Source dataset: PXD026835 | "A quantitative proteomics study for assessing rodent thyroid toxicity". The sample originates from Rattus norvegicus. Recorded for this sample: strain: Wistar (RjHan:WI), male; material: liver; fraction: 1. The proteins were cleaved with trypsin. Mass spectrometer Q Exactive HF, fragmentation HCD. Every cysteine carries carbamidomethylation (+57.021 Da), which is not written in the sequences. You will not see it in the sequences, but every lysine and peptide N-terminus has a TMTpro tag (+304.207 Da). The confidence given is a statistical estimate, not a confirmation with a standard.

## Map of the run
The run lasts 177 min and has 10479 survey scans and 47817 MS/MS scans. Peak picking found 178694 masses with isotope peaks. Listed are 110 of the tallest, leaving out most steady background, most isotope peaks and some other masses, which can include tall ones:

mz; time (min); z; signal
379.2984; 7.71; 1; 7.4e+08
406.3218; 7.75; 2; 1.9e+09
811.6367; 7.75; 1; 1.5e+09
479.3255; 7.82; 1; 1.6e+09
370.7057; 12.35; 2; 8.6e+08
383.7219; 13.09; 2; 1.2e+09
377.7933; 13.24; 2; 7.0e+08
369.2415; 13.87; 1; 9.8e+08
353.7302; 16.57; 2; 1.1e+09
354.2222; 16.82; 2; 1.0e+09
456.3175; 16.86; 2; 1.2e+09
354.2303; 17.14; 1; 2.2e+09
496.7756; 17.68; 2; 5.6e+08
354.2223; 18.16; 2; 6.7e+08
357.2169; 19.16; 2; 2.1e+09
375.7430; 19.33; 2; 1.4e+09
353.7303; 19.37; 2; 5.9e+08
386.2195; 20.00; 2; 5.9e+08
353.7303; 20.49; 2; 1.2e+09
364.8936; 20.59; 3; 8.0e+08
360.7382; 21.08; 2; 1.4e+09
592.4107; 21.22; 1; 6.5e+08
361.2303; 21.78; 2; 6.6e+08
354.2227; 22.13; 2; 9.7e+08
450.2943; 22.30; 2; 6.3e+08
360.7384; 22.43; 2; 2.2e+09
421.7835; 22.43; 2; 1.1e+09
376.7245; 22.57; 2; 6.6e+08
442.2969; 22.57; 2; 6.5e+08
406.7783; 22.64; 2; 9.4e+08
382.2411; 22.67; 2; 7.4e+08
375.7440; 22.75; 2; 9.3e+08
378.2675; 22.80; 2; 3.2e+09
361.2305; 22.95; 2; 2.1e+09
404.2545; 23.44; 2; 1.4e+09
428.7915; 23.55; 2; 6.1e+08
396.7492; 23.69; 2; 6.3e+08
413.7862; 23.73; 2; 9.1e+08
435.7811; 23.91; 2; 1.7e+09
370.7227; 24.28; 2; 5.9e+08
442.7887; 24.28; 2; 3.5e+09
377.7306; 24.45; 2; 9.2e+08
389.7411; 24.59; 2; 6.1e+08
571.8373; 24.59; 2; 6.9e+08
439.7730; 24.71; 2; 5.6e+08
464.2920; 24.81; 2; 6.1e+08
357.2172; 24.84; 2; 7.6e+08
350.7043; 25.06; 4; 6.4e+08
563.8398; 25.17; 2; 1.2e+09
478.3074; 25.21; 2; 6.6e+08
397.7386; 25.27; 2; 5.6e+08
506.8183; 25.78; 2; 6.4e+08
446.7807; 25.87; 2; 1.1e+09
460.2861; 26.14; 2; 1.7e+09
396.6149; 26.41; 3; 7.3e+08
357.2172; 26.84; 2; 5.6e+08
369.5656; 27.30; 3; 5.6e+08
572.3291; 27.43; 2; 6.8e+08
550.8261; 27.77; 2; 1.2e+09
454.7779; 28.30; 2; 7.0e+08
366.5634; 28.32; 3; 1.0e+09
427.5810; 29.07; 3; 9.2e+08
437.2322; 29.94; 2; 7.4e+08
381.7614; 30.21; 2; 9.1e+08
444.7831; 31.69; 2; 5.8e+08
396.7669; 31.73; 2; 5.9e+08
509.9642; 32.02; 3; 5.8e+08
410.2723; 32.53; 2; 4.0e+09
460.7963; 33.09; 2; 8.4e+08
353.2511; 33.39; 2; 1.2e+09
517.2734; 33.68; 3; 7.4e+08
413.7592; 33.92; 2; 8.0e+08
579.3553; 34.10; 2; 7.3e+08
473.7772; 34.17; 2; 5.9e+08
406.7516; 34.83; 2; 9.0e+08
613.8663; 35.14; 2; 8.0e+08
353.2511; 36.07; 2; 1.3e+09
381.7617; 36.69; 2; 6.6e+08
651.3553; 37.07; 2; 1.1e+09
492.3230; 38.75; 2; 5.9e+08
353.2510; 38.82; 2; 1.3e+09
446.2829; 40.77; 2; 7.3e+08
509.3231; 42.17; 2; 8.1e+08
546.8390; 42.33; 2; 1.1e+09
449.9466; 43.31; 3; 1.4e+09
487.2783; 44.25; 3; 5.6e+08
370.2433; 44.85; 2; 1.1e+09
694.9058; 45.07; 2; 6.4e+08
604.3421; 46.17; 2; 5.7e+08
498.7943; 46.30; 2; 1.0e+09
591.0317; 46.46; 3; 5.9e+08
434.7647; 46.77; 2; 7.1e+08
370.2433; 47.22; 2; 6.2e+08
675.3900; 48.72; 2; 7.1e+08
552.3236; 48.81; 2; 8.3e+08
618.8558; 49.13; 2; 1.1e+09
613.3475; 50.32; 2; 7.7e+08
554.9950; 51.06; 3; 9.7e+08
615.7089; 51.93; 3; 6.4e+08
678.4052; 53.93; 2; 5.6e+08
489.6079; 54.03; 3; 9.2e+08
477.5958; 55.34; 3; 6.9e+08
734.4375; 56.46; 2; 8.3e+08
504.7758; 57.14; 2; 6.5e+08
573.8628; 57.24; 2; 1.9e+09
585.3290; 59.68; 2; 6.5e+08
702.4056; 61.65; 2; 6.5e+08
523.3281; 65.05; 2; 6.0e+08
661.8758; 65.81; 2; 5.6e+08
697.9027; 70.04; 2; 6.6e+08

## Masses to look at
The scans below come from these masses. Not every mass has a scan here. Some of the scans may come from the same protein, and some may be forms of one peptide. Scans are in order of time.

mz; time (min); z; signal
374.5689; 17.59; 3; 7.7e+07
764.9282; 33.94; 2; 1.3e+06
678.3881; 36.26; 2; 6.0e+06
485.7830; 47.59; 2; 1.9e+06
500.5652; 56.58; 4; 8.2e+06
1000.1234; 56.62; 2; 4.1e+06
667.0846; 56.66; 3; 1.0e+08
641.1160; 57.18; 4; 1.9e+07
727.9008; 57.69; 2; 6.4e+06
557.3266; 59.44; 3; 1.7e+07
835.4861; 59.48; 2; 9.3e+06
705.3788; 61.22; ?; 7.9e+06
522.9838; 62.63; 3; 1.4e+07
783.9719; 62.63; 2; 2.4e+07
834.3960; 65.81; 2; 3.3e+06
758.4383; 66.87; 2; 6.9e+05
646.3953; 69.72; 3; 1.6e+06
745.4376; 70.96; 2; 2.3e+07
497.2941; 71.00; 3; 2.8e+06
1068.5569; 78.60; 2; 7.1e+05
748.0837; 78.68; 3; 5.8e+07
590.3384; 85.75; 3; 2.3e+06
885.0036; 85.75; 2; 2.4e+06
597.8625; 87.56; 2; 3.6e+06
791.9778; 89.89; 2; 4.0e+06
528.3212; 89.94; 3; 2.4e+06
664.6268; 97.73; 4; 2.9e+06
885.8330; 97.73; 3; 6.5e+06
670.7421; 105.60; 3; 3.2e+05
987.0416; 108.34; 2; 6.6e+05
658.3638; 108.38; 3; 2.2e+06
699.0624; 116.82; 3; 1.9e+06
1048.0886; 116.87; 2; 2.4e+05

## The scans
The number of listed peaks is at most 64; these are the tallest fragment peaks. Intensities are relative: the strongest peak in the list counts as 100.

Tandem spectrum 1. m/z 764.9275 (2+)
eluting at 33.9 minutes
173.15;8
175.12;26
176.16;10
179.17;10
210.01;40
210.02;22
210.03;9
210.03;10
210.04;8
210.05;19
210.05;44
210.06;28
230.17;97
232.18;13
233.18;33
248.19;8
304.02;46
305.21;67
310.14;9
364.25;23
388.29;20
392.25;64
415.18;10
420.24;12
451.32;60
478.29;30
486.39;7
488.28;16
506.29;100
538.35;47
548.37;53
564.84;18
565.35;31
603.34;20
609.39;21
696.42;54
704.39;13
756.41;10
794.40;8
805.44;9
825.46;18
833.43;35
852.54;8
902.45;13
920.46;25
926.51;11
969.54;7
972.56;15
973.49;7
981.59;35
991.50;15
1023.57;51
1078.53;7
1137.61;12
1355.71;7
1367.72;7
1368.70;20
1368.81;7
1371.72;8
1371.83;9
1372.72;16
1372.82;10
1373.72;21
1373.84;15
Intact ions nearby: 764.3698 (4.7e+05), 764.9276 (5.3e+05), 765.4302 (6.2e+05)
Match: SNPTESASK
Conf.: confident, 99%
From: Motile sperm domain-containing protein 2 (Mospd2, A0A0G2K8D1)
Labelled peaks:
mz,ion
305.21,intact tag
364.25,a1+
392.25,b1+
415.18,int(PTES)
451.32,y1+
478.29,a2+
488.28,b2-H2O+
506.29,b2+
538.35,y2+
603.34,b3+
609.39,y3+
696.42,y4+
704.39,b4+
756.41,p-NH3++
805.44,a5+
825.46,y5+
833.43,b5+
902.45,b6-H2O+
920.46,b6+
926.51,y6+
973.49,b7-H2O+
991.50,b7+
1023.57,y7+
1078.53,b8+
1137.61,y8+

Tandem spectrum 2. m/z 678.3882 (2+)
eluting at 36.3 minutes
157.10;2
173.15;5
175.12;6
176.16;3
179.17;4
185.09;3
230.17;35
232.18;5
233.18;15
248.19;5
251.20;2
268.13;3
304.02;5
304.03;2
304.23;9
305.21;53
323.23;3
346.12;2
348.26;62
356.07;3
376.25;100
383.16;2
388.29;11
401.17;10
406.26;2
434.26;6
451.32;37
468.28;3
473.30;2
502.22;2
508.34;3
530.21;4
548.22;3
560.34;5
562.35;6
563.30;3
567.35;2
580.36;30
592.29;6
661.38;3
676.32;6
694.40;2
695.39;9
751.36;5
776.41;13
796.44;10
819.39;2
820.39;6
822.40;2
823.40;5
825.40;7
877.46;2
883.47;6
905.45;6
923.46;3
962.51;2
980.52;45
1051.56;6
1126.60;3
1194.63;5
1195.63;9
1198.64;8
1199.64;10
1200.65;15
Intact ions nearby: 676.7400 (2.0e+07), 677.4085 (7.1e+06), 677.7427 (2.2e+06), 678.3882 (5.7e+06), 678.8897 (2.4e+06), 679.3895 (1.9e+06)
Match: APSTDEK
Conf.: confident, 99%
From: Metal cation symporter ZIP14 (Slc39a14, A0A8I6ABU1)
Labelled peaks:
mz,ion
157.10,int(PS-CO)
185.09,int(PS)
305.21,intact tag
346.12,int(TDE)
348.26,a1+
376.25,b1+
401.17,int(PSTD)
451.32,y1+
473.30,b2+
530.21,int(PSTDE)
560.34,b3+
562.35,y2-H2O+
580.36,y2+
661.38,b4+
695.39,y3+
776.41,b5+
796.44,y4+
877.46,a6+
883.47,y5+
905.45,b6+
962.51,y6-H2O+
980.52,y6+

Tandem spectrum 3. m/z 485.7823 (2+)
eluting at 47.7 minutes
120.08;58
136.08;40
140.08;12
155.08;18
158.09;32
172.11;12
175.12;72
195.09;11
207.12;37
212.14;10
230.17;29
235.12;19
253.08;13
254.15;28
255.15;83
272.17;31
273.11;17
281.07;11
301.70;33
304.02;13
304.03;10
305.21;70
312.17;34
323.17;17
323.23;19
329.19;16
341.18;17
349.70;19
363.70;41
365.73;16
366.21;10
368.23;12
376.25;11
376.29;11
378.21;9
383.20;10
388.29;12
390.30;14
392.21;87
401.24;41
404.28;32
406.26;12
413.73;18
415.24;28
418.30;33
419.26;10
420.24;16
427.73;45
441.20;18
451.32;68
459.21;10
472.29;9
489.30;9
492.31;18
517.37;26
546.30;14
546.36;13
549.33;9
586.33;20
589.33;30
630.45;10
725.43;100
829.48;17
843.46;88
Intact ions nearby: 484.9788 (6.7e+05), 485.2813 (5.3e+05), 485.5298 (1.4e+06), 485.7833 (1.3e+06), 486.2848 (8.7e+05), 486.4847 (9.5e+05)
Match: unassigned

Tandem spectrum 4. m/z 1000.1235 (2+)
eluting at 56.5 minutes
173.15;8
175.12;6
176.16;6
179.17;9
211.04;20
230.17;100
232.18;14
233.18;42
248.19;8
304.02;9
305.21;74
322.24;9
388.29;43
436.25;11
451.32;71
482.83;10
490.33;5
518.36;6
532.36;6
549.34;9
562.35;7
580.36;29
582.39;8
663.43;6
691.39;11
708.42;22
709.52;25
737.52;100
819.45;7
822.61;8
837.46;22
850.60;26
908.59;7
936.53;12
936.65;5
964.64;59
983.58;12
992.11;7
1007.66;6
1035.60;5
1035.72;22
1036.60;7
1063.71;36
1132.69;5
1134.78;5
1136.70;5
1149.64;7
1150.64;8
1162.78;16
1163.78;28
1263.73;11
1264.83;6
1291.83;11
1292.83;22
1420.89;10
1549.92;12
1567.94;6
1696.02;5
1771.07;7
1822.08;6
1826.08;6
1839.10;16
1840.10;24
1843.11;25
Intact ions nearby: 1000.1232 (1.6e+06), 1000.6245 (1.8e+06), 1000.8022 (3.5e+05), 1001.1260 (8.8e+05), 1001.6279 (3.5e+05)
Match: KLNVVEQEK
Conf.: confident, 99%
From: Alpha-enolase (Eno1, P04764)
Labelled peaks:
mz,ion
305.21,intact tag
451.32,y1+
532.36,b4++
562.35,y2-H2O+
580.36,y2+
691.39,y3-NH3+
708.42,y3+
709.52,a1+
737.52,b1+
819.45,y4-H2O+
822.61,a2+
837.46,y4+
850.60,b2+
936.53,y5+
936.65,a3+
964.64,b3+
1035.60,y6+
1035.72,a4+
1063.71,b4+
1134.78,a5+
1149.64,y7+
1150.64,y7+ M+1
1162.78,b5+
1291.83,b6+

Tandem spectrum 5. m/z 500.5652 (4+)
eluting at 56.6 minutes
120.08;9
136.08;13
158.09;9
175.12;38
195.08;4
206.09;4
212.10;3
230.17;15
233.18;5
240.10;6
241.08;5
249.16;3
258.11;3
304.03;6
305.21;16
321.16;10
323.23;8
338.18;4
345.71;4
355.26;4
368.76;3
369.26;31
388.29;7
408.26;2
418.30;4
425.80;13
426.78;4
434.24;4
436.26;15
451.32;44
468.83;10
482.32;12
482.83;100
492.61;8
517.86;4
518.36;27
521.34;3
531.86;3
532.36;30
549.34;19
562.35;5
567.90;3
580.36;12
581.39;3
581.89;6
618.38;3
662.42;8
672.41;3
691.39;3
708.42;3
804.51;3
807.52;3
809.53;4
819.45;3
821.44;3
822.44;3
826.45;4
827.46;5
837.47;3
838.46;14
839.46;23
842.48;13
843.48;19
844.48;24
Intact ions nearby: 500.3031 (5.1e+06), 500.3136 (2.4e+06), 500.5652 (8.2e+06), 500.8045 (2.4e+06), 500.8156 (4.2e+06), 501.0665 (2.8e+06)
The same neutral mass as scan 4, in a different charge state and at about the same time. Shared peaks include scan 4's b4++, y1+, y2+, y3+ and y4+.
Match: KLNVVEQEK
Conf.: confident, 99%
From: Alpha-enolase (Eno1, P04764)
Labelled peaks:
mz,ion
305.21,intact tag
345.71,y3-H2O++
369.26,b1++
425.80,b2++
451.32,y1+
482.83,b3++
532.36,b4++
562.35,y2-H2O+
580.36,y2+
581.89,b5++
691.39,y3-NH3+
708.42,y3+
819.45,y4-H2O+
837.47,y4+

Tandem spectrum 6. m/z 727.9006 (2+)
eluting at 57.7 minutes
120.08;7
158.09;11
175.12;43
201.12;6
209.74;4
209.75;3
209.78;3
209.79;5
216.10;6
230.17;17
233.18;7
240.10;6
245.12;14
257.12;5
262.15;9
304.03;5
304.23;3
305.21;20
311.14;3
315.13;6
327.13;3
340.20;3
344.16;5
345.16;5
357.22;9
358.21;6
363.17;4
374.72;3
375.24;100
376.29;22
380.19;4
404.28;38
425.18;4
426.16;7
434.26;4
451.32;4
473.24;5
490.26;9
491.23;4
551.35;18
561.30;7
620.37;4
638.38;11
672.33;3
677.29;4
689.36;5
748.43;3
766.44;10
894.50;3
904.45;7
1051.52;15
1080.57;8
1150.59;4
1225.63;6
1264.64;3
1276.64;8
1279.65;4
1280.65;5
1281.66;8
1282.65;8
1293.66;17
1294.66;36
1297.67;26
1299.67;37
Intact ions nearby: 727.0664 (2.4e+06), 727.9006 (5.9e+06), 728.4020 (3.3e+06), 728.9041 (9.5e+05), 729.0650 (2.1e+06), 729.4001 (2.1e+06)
Match: VFSQQADLSR
Conf.: confident, 99%
From: Serine protease inhibitor A3L (Serpina3l, P05544) (or a close relative)
Labelled peaks:
mz,ion
120.08,immonium F
158.09,y1-NH3+
175.12,y1+
201.12,int(LS)
216.10,int(SQ)
245.12,y2-NH3+
257.12,int(QQ)
262.15,y2+
305.21,intact tag
315.13,int(QAD)
344.16,int(SQQ)
345.16,int(FSQ-H2O)
357.22,y3-H2O+
358.21,y3-NH3+
363.17,int(FSQ)
375.24,y3+
376.29,a1+
404.28,b1+
473.24,y4-NH3+
490.26,y4+
491.23,int(FSQQ)
551.35,b2+
561.30,y5+
620.37,b3-H2O+
638.38,b3+
672.33,y6-NH3+
689.36,y6+
748.43,b4-H2O+
766.44,b4+
894.50,b5+
904.45,y8+
1051.52,y9+
1080.57,b7+

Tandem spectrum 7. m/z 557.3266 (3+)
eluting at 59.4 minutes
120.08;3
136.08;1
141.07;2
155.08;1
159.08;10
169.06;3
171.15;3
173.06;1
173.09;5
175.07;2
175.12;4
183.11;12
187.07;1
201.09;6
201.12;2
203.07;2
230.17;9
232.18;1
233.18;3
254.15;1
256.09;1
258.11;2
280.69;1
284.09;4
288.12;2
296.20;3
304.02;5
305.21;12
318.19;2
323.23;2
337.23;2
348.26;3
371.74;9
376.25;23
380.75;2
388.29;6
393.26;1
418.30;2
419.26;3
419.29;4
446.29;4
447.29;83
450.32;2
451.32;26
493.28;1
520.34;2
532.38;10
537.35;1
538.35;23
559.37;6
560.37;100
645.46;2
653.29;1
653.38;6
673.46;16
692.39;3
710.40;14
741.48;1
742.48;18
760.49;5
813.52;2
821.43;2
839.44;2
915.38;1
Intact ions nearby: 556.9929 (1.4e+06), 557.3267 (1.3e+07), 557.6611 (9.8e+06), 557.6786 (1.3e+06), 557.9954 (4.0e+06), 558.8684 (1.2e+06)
Match: AAIISAEGDSK
Conf.: confident, 99%
From: Prohibitin 1 (Phb1, P67779)
Labelled peaks:
mz,ion
141.07,int(SA-H2O)
159.08,int(SA)
169.06,int(EG-H2O)
173.06,int(GD)
173.09,int(AE-CO)
175.07,int(DS-CO)
183.11,int(IS-H2O)
187.07,int(EG)
201.09,int(AE)
201.12,int(IS)
203.07,int(DS)
258.11,int(AEG)
288.12,int(SAE)
305.21,intact tag
318.19,y3-H2O++
348.26,a1+
376.25,b1+
419.29,a2+
447.29,b2+
451.32,y1+
520.34,y2-H2O+
532.38,a3+
538.35,y2+
560.37,b3+
645.46,a4+
653.38,y3+
673.46,b4+
692.39,y4-H2O+
710.40,y4+
742.48,b5-H2O+
760.49,b5+
813.52,b6-H2O+
821.43,y5-H2O+
839.44,y5+

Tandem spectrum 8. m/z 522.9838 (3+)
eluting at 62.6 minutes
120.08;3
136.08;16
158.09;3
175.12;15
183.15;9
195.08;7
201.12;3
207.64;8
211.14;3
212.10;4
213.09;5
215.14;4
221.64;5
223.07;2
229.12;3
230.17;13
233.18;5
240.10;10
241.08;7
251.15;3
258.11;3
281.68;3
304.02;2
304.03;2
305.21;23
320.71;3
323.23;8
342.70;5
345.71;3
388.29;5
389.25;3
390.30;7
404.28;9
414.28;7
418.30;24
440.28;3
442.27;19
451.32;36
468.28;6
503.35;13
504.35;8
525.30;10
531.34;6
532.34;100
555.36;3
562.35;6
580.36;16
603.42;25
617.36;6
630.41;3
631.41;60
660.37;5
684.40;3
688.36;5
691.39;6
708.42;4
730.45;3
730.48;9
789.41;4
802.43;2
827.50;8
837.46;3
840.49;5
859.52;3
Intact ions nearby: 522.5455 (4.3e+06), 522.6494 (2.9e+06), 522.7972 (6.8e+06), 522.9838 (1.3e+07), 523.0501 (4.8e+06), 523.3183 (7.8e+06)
Relative to scan 5, the neutral mass is about 432.30 Da lighter. Shared peaks include scan 5's y1+, y2+, y3+ and y4+.
Match: LNVVEQEK
Conf.: confident, 99%
From: Alpha-enolase (Eno1, P04764)
Labelled peaks:
mz,ion
201.12,int(VE-CO)
229.12,int(VE)
240.10,int(EQ-H2O)
258.11,int(EQ)
281.68,y2-H2O++
305.21,intact tag
345.71,y3-H2O++
390.30,a1+
418.30,b1+
451.32,y1+
504.35,a2+
532.34,b2+
562.35,y2-H2O+
580.36,y2+
603.42,a3+
631.41,b3+
691.39,y3-NH3+
708.42,y3+
730.48,b4+
837.46,y4+
859.52,b5+

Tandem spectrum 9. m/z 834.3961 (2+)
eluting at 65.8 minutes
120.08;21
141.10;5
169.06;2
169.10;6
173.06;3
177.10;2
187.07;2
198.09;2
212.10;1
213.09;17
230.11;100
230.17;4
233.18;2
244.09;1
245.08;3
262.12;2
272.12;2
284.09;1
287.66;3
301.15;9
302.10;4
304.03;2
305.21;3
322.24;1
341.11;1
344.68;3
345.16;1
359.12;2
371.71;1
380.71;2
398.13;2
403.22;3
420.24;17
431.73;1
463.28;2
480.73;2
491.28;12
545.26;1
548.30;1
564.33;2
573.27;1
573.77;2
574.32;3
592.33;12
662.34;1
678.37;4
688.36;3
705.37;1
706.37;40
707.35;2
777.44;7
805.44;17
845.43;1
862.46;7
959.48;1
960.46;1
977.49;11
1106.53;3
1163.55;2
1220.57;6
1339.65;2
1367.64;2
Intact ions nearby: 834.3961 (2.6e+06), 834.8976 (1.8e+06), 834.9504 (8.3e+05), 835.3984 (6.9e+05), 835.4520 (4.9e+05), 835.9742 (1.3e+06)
Match: DATNVGDEGGFAPN
Conf.: confident, 99%
From: Alpha-enolase (Eno1, P04764) (or a close relative)
Labelled peaks:
mz,ion
120.08,immonium F
141.10,int(AP-CO)
169.06,int(EG-H2O)
169.10,int(AP)
173.06,int(GD)
187.07,int(EG)
212.10,y2-H2O+
213.09,y2-NH3+
230.11,y2+
244.09,int(EGG)
245.08,int(DE)
262.12,int(GGF)
272.12,int(VGD)
284.09,int(GDE-H2O)
301.15,y3+
302.10,int(GDE)
305.21,intact tag
359.12,int(GDEG)
420.24,b1+
463.28,a2+
491.28,b2+
564.33,a3+
574.32,b3-H2O+
592.33,b3+
678.37,a4+
688.36,b4-H2O+
706.37,b4+
777.44,a5+
805.44,b5+
845.43,b6-NH3+
862.46,b6+
959.48,b7-H2O+
960.46,b7-NH3+
977.49,b7+
1106.53,b8+
1163.55,b9+
1220.57,b10+
1339.65,a11+
1367.64,b11+

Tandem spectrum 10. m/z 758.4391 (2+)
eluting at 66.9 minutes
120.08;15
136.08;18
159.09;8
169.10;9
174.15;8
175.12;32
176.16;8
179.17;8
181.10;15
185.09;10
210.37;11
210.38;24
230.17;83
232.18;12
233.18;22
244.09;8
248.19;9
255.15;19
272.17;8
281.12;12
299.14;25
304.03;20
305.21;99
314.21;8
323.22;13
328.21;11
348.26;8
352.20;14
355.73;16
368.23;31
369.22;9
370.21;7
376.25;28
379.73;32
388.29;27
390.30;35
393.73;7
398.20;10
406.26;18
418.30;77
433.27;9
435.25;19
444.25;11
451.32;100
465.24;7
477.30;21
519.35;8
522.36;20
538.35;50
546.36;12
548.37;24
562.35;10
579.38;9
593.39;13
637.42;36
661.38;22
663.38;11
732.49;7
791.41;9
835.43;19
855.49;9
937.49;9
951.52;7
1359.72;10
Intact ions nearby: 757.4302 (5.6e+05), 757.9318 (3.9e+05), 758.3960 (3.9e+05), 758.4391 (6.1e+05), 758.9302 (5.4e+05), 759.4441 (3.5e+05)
Match: LQDFEQK
Conf.: confident, 98%
From: Ezrin (Ezr, P31977)
Labelled peaks:
mz,ion
120.08,immonium F
305.21,intact tag
390.30,a1+
418.30,b1+
451.32,y1+
546.36,b2+
562.35,y2-NH3+
579.38,y2+
661.38,b3+
855.49,y4+
937.49,b5+

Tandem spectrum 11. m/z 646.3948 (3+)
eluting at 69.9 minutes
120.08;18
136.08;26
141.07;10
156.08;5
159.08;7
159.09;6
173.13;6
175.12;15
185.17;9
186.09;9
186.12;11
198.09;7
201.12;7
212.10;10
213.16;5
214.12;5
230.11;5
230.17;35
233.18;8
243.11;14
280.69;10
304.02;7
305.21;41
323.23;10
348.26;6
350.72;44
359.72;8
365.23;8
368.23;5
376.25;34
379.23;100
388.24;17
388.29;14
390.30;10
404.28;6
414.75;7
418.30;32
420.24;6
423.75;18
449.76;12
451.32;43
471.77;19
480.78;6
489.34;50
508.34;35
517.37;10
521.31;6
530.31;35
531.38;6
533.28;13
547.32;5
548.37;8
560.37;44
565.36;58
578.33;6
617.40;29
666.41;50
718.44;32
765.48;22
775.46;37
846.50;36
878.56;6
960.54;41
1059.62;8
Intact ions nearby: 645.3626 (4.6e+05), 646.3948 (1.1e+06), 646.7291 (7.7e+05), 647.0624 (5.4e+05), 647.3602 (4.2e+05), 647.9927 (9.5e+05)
Match: AIAGTGANVIVTGGK
Conf.: confident, 99%
From: T-complex protein 1 subunit theta (Cct8, D4ACB8)
Labelled peaks:
mz,ion
141.07,int(GT-H2O)
159.08,int(GT)
173.13,int(VT-CO)
185.17,int(VI-CO)
186.09,int(AN)
186.12,int(NV-CO)
201.12,int(VT)
212.10,int(AGT-H2O)
213.16,int(VI)
214.12,int(NV)
230.11,int(AGT)
243.11,int(GAN)
305.21,intact tag
348.26,a1+
376.25,b1+
451.32,y1+
489.34,b2+
508.34,y2+
560.37,b3+
565.36,y3+
617.40,b4+
666.41,y4+
718.44,b5+
765.48,y5+
775.46,b6+
846.50,b7+
878.56,y6+
960.54,b8+
1059.62,b9+

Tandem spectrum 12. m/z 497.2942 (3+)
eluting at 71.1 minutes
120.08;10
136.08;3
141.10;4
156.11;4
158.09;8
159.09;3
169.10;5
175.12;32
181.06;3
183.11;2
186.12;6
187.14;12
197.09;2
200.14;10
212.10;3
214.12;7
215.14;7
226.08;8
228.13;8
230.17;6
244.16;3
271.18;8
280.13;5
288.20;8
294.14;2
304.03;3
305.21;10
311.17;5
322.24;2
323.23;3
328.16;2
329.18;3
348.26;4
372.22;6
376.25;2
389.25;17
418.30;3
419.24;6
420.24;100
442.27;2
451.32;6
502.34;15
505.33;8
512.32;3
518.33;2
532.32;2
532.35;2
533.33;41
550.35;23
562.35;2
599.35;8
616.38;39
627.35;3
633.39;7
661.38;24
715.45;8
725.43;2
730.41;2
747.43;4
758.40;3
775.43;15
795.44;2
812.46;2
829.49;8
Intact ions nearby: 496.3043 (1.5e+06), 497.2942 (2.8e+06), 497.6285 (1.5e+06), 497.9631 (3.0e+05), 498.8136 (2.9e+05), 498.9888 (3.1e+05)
Match: DLQNVNITLR
Conf.: confident, 99%
From: Prohibitin 1 (Phb1, P67779)
Labelled peaks:
mz,ion
158.09,y1-NH3+
175.12,y1+
186.12,y3-H2O++
187.14,int(IT-CO)
200.14,int(NI-CO)
214.12,int(NV)
215.14,int(IT)
228.13,int(NI)
271.18,y2-NH3+
288.20,y2+
305.21,intact tag
311.17,int(NIT-H2O)
328.16,int(NVN)
329.18,int(NIT)
372.22,y3-NH3+
389.25,y3+
420.24,b1+
502.34,y4+
505.33,a2+
533.33,b2+
599.35,y5-NH3+
616.38,y5+
633.39,a3+
661.38,b3+
715.45,y6+
747.43,a4+
758.40,b4-NH3+
775.43,b4+
812.46,y7-NH3+
829.49,y7+

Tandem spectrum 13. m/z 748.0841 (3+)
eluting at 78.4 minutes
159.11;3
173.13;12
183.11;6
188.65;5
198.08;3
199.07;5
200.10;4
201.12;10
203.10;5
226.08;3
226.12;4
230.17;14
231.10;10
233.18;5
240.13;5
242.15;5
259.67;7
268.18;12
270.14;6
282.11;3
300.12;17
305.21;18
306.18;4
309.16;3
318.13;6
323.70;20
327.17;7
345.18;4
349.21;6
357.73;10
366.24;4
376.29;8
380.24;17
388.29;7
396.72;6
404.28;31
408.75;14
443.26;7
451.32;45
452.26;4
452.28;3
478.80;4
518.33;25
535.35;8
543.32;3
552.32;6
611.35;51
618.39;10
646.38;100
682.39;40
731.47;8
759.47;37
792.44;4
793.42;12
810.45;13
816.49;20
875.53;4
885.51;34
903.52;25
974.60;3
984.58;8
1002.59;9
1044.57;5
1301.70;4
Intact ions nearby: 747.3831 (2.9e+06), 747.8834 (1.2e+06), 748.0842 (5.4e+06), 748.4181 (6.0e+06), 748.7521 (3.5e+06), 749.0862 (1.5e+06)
Match: VNQIGSVTESLQACK
Conf.: likely, 70%
Alternative assignments: VNQIGSVTESIQACK, unlikely, 30%
From: Alpha-enolase (Eno1, P04764) (or a close relative)
Labelled peaks under the best match:
mz,ion
173.13,int(VT-CO)
183.11,int(VT-H2O)
200.10,int(QA)
201.12,int(VT)
203.10,int(TE-CO)
231.10,int(TE)
242.15,int(QI)
300.12,int(TES-H2O)
305.21,intact tag
306.18,y2++
318.13,int(TES)
345.18,int(GSVT)
376.29,a1+
404.28,b1+
451.32,y1+
518.33,b2+
611.35,y2+
618.39,a3+
646.38,b3+
682.39,y3+
731.47,a4+
759.47,b4+
792.44,y4-H2O+
793.42,y4-NH3+
810.45,y4+
816.49,b5+
875.53,a6+
885.51,b6-H2O+
903.52,b6+
974.60,a7+
984.58,b7-H2O+
1002.59,b7+
1301.70,b10-H2O+

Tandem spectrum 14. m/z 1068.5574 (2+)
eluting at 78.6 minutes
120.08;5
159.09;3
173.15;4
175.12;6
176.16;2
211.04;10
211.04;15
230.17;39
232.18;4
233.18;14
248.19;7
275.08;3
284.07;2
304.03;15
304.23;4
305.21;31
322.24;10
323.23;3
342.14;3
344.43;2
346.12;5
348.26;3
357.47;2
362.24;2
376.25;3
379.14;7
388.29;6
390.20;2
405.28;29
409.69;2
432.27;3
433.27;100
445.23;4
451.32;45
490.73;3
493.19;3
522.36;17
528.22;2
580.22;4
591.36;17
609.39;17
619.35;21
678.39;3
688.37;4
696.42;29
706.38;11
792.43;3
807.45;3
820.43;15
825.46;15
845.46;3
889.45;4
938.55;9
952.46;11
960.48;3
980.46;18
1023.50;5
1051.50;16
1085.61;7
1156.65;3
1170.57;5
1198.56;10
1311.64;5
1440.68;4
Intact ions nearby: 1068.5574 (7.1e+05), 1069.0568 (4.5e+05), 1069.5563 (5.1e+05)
Match: QWSNCAFLESSAK
Conf.: confident, 99%
From: Ras-related protein Rap-1b (Rap1b, Q62636)
Labelled peaks:
mz,ion
120.08,immonium F
159.09,immonium W
275.08,int(NC)
305.21,intact tag
346.12,int(NCA)
379.14,int(CAF)
390.20,int(FLE)
405.28,a1+
433.27,b1+
451.32,y1+
493.19,int(NCAF)
522.36,y2+
591.36,a2+
609.39,y3+
619.35,b2+
678.39,a3+
688.37,b3-H2O+
696.42,y4+
706.38,b3+
792.43,a4+
807.45,y5-H2O+
820.43,b4+
825.46,y5+
938.55,y6+
952.46,a5+
980.46,b5+
1023.50,a6+
1051.50,b6+
1085.61,y7+
1156.65,y8+
1170.57,a7+
1198.56,b7+
1311.64,b8+
1440.68,b9+

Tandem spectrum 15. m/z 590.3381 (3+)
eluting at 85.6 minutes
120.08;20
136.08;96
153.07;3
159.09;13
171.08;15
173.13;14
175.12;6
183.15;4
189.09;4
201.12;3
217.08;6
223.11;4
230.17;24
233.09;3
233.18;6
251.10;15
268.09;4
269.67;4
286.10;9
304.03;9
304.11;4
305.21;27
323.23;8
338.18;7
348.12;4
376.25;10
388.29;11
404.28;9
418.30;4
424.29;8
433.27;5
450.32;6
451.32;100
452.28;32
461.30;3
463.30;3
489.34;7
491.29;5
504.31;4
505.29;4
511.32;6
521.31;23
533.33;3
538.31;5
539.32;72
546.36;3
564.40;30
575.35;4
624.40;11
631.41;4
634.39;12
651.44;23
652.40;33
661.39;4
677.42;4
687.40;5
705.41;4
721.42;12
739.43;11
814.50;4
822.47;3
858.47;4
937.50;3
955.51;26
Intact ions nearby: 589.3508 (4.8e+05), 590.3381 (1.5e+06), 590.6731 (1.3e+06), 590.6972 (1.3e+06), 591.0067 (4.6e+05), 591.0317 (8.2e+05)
Match: FSISTDYSLK
Conf.: confident, 99%
From: Serine protease inhibitor A3L (Serpina3l, P05544)
Labelled peaks:
mz,ion
120.08,immonium F
136.08,immonium Y
171.08,int(ST-H2O)
173.13,int(SI-CO)
189.09,int(ST)
201.12,int(SI)
217.08,int(TD)
223.11,int(YS-CO)
233.09,int(YS-H2O)
251.10,int(YS)
286.10,int(STD-H2O)
304.11,int(STD)
305.21,intact tag
424.29,a1+
451.32,y1+
452.28,b1+
511.32,a2+
521.31,b2-H2O+
539.32,b2+
564.40,y2+
624.40,a3+
634.39,b3-H2O+
651.44,y3+
652.40,b3+
721.42,b4-H2O+
739.43,b4+
814.50,y4+
822.47,b5-H2O+
937.50,b6-H2O+
955.51,b6+

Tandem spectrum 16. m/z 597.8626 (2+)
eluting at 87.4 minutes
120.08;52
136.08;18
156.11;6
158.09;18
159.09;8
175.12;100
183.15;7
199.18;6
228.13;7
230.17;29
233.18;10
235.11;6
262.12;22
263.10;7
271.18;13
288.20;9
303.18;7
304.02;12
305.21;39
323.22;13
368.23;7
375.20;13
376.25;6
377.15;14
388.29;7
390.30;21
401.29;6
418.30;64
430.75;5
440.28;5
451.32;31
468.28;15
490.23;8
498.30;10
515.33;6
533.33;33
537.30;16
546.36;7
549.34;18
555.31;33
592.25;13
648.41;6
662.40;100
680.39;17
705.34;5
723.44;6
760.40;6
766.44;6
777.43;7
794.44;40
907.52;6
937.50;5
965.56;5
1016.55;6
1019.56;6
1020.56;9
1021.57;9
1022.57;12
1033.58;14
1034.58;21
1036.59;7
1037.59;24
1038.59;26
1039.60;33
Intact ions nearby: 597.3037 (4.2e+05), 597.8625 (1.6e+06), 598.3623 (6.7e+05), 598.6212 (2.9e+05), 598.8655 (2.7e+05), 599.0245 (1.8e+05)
Match: LDFNLIR
Conf.: confident, 99%
From: Bifunctional purine biosynthesis protein ATIC (Atic, O35567)
Labelled peaks:
mz,ion
120.08,immonium F
158.09,y1-NH3+
175.12,y1+
228.13,int(NL)
235.11,int(DF-CO)
262.12,int(FN)
263.10,int(DF)
271.18,y2-NH3+
288.20,y2+
305.21,intact tag
375.20,int(FNL)
377.15,int(DFN)
390.30,a1+
401.29,y3+
418.30,b1+
490.23,int(DFNL)
498.30,y4-NH3+
515.33,y4+
533.33,b2+
662.40,y5+
680.39,b3+
760.40,y6-NH3+
766.44,a4+
777.43,y6+
794.44,b4+
907.52,b5+

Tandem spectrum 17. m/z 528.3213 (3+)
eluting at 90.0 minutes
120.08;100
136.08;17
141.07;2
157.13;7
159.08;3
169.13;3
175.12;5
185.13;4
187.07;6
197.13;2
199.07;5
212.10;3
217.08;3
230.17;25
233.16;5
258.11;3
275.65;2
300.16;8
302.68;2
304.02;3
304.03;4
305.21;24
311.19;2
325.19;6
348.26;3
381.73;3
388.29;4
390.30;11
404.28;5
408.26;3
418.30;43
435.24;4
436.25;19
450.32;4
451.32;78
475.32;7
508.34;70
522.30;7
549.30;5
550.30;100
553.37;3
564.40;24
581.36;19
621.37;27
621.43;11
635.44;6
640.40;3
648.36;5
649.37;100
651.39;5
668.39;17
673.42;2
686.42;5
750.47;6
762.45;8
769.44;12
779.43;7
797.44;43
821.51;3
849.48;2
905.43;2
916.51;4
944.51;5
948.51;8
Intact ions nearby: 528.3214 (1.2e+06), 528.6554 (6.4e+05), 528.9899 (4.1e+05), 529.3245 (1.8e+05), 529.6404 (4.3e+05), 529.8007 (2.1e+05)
Match: MNVLADALK
Conf.: confident, 99%
From: Small ribosomal subunit protein uS8 (Rps15a, P62246)
Labelled peaks:
mz,ion
157.13,int(LA-CO)
159.08,int(AD-CO)
185.13,int(LA)
187.07,int(AD)
258.11,int(ADA)
300.16,int(LAD)
305.21,intact tag
408.26,a1+
436.25,b1+
451.32,y1+
522.30,a2+
550.30,b2+
564.40,y2+
621.37,a3+
635.44,y3+
649.37,b3+
750.47,y4+
762.45,b4+
821.51,y5+
948.51,b6+
Likely co-fragmented peptide: LGPNYLQIPVNCPYR, 4+, precursor 527.79. Ions: y1+ 175.12, y3+ 435.24, b2+ 475.32, b4+ 686.42, b5+ 849.48, y7+ 905.43

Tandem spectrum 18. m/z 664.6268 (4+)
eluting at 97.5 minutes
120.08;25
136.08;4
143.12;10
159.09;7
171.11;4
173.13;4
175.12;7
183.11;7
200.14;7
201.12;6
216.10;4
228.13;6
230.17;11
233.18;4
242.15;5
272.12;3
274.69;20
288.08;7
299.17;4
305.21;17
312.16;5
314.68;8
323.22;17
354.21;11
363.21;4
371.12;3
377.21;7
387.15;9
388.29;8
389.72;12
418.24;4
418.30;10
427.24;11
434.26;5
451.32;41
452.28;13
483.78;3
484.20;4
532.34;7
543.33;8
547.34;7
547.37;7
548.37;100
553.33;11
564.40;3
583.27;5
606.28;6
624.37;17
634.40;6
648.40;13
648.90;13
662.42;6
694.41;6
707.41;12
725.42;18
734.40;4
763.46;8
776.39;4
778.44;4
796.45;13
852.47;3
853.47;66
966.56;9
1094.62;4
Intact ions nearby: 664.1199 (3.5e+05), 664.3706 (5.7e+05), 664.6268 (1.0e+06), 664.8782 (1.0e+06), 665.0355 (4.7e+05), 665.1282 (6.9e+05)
Match: FTATAGIQVVGDDLTVTNPK
Conf.: confident, 99%
From: Alpha-enolase (Eno1, P04764)
Labelled peaks:
mz,ion
120.08,immonium F
143.12,int(GI-CO)
171.11,int(GI)
173.13,int(TV-CO)
183.11,int(TV-H2O)
200.14,int(QV-CO)
201.12,int(TV)
216.10,int(TN)
228.13,int(QV)
242.15,int(IQ)
272.12,int(VGD)
274.69,y2++
288.08,int(GDD)
299.17,int(GIQ)
305.21,intact tag
387.15,int(VGDD)
451.32,y1+
452.28,b1+
548.37,y2+
553.33,b2+
624.37,b3+
662.42,y3+
707.41,b4-H2O+
725.42,b4+
763.46,y4+
778.44,b5-H2O+
796.45,b5+
853.47,b6+
966.56,b7+
1094.62,b8+

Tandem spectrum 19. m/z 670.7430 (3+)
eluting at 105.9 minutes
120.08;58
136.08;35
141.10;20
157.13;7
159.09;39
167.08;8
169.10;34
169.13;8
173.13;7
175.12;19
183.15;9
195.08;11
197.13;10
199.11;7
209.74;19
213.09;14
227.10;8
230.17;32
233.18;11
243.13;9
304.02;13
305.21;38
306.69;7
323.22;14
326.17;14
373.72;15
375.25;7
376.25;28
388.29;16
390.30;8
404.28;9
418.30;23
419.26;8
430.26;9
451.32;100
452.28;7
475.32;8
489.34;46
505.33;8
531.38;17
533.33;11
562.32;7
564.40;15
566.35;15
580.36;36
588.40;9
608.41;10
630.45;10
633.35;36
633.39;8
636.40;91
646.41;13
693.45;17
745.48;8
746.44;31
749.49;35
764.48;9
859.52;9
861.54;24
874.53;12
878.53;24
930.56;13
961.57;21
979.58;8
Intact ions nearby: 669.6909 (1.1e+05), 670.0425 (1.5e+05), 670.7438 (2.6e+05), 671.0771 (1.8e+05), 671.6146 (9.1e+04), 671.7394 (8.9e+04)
Match: ALFLETVAPAIEK
Conf.: confident, 99%
From: Large ribosomal subunit protein mL41 (Mrpl41, Q5BJX1)
Labelled peaks:
mz,ion
120.08,immonium F
141.10,int(AP-CO)
169.10,int(AP)
243.13,int(LE)
305.21,intact tag
376.25,b1+
451.32,y1+
489.34,b2+
580.36,y2+
608.41,a3+
636.40,b3+
693.45,y3+
749.49,b4+
764.48,y4+
861.54,y5+
878.53,b5+
961.57,b6-H2O+
979.58,b6+

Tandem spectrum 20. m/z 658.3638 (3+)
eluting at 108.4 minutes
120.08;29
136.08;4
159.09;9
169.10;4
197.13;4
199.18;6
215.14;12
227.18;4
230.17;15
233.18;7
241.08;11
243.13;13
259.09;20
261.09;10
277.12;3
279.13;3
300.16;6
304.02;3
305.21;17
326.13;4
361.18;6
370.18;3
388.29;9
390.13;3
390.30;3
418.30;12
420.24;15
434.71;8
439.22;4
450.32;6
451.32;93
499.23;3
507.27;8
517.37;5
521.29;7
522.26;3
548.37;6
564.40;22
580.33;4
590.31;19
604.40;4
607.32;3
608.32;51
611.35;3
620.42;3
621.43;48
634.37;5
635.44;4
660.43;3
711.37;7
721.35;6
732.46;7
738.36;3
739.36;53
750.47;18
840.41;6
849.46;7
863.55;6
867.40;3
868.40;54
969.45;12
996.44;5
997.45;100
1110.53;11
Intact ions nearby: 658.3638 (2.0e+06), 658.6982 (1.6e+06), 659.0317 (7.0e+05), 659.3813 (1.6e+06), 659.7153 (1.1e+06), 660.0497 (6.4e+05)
Match: DSTMEEILEGLK
Conf.: confident, 99%
From: Serine protease inhibitor A3L (Serpina3l, P05544)
Labelled peaks:
mz,ion
199.18,int(IL-CO)
215.14,int(EI-CO)
227.18,int(IL)
241.08,int(EE-H2O)
243.13,int(EI)
259.09,int(EE)
261.09,int(ME)
300.16,int(LEG)
305.21,intact tag
390.13,int(MEE)
420.24,b1+
451.32,y1+
507.27,b2+
564.40,y2+
580.33,a3+
590.31,b3-H2O+
604.40,y3-NH3+
608.32,b3+
621.43,y3+
711.37,a4+
721.35,b4-H2O+
732.46,y4-H2O+
739.36,b4+
750.47,y4+
840.41,a5+
863.55,y5+
868.40,b5+
969.45,a6+
997.45,b6+
1110.53,b7+

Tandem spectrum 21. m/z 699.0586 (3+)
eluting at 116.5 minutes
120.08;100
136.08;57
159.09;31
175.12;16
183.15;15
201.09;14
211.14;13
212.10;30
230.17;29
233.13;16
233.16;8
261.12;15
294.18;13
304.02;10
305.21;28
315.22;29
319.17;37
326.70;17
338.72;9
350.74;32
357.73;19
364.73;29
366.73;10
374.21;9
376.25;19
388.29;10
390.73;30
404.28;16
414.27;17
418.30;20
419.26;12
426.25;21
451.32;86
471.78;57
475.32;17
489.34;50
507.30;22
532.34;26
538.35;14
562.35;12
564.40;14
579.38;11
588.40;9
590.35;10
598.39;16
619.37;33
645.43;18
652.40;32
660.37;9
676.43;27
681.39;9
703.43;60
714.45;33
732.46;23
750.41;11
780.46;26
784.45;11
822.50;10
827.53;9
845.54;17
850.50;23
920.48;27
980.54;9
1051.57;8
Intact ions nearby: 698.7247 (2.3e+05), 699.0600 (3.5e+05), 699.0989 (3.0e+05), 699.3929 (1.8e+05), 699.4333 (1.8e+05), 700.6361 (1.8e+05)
Match: ALYQAEAFIADFK
Conf.: probable, 90%
From: Serine protease inhibitor A3L (Serpina3l, P05544)
Labelled peaks:
mz,ion
120.08,immonium F
136.08,immonium Y
305.21,intact tag
376.25,b1+
451.32,y1+
489.34,b2+
598.39,y2+
652.40,b3+
780.46,b4+
784.45,y4+
980.54,b6+
1051.57,b7+

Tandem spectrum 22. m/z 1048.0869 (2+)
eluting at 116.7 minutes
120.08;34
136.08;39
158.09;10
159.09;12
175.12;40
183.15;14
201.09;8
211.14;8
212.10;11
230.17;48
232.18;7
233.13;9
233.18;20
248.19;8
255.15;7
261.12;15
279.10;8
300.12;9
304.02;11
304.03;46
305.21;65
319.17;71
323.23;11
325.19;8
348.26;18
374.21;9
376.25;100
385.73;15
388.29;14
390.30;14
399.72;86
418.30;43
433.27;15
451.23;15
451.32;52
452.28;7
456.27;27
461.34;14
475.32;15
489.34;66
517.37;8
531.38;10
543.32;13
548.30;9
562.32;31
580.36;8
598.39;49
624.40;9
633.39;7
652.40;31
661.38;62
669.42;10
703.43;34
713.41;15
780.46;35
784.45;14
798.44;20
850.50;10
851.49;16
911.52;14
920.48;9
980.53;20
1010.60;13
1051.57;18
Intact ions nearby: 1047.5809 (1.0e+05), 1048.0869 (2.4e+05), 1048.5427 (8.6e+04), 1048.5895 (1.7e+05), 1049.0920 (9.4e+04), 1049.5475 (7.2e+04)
Same neutral mass as scan 21, at another charge and at about the same time. Shared peaks include scan 21's b2+, b3+, b4+, b6+, b7+, y1+, y2+ and y4+.
Match: ALYQAEAFIADFK
Conf.: confident, 99%
From: Serine protease inhibitor A3L (Serpina3l, P05544)
Labelled peaks:
mz,ion
120.08,immonium F
136.08,immonium Y
305.21,intact tag
348.26,a1+
376.25,b1+
451.32,y1+
461.34,a2+
489.34,b2+
598.39,y2+
624.40,a3+
652.40,b3+
713.41,y3+
780.46,b4+
784.45,y4+
851.49,b5+
980.53,b6+
1051.57,b7+

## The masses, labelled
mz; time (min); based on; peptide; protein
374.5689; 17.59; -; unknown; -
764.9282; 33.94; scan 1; SNPTESASK; Mospd2
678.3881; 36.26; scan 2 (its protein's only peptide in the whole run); APSTDEK; Slc39a14 (rests on one peptide)
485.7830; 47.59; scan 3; unknown; -
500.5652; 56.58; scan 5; KLNVVEQEK; Eno1
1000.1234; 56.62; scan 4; KLNVVEQEK; Eno1
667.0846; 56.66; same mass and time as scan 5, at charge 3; KLNVVEQEK; Eno1
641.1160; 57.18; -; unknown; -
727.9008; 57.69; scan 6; VFSQQADLSR; Serpina3l (or a close relative)
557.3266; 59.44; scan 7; AAIISAEGDSK; Phb1
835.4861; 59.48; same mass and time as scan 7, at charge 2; AAIISAEGDSK; Phb1
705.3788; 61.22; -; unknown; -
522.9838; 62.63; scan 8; LNVVEQEK; Eno1
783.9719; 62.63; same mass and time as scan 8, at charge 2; LNVVEQEK; Eno1
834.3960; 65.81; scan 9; DATNVGDEGGFAPN; Eno1 (or a close relative)
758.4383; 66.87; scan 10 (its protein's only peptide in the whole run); LQDFEQK; Ezr (rests on one peptide)
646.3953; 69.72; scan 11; AIAGTGANVIVTGGK; Cct8
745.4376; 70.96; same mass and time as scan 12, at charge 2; DLQNVNITLR; Phb1
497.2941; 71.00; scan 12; DLQNVNITLR; Phb1
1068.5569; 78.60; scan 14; QWSNCAFLESSAK; Rap1b
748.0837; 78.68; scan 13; VNQIGSVTESLQACK (I or L uncertain); Eno1 (or a close relative)
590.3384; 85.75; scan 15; FSISTDYSLK; Serpina3l
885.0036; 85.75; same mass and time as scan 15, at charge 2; FSISTDYSLK; Serpina3l
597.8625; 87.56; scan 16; LDFNLIR; Atic
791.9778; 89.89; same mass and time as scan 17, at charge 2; MNVLADALK; Rps15a
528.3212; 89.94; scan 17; MNVLADALK; Rps15a
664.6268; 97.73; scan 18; FTATAGIQVVGDDLTVTNPK; Eno1
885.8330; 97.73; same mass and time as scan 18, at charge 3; FTATAGIQVVGDDLTVTNPK; Eno1
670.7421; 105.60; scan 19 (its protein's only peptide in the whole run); ALFLETVAPAIEK; Mrpl41 (rests on one peptide)
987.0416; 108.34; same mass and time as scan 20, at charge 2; DSTMEEILEGLK; Serpina3l
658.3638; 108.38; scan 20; DSTMEEILEGLK; Serpina3l
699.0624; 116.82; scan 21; ALYQAEAFIADFK; Serpina3l
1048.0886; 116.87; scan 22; ALYQAEAFIADFK; Serpina3l

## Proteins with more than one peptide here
- Scans 4, 5, 8, 9, 13 and 18: 5 peptides of Alpha-enolase (Eno1, P04764). These scans cover residues 81-89, 203-216, 307-326 and 344-358 of its 434 residues. 2 of the peptides could also come from a close relative.
- Scans 6, 15, 20, 21 and 22: 4 peptides of Serine protease inhibitor A3L (Serpina3l, P05544). These scans cover residues 89-100, 155-167, 312-321 and 332-341 of its 413 residues. 1 of the peptides could also come from a close relative.
- Scans 7 and 12: 2 peptides of Prohibitin 1 (Phb1, P67779). These scans cover residues 84-93 and 209-219 of its 272 residues.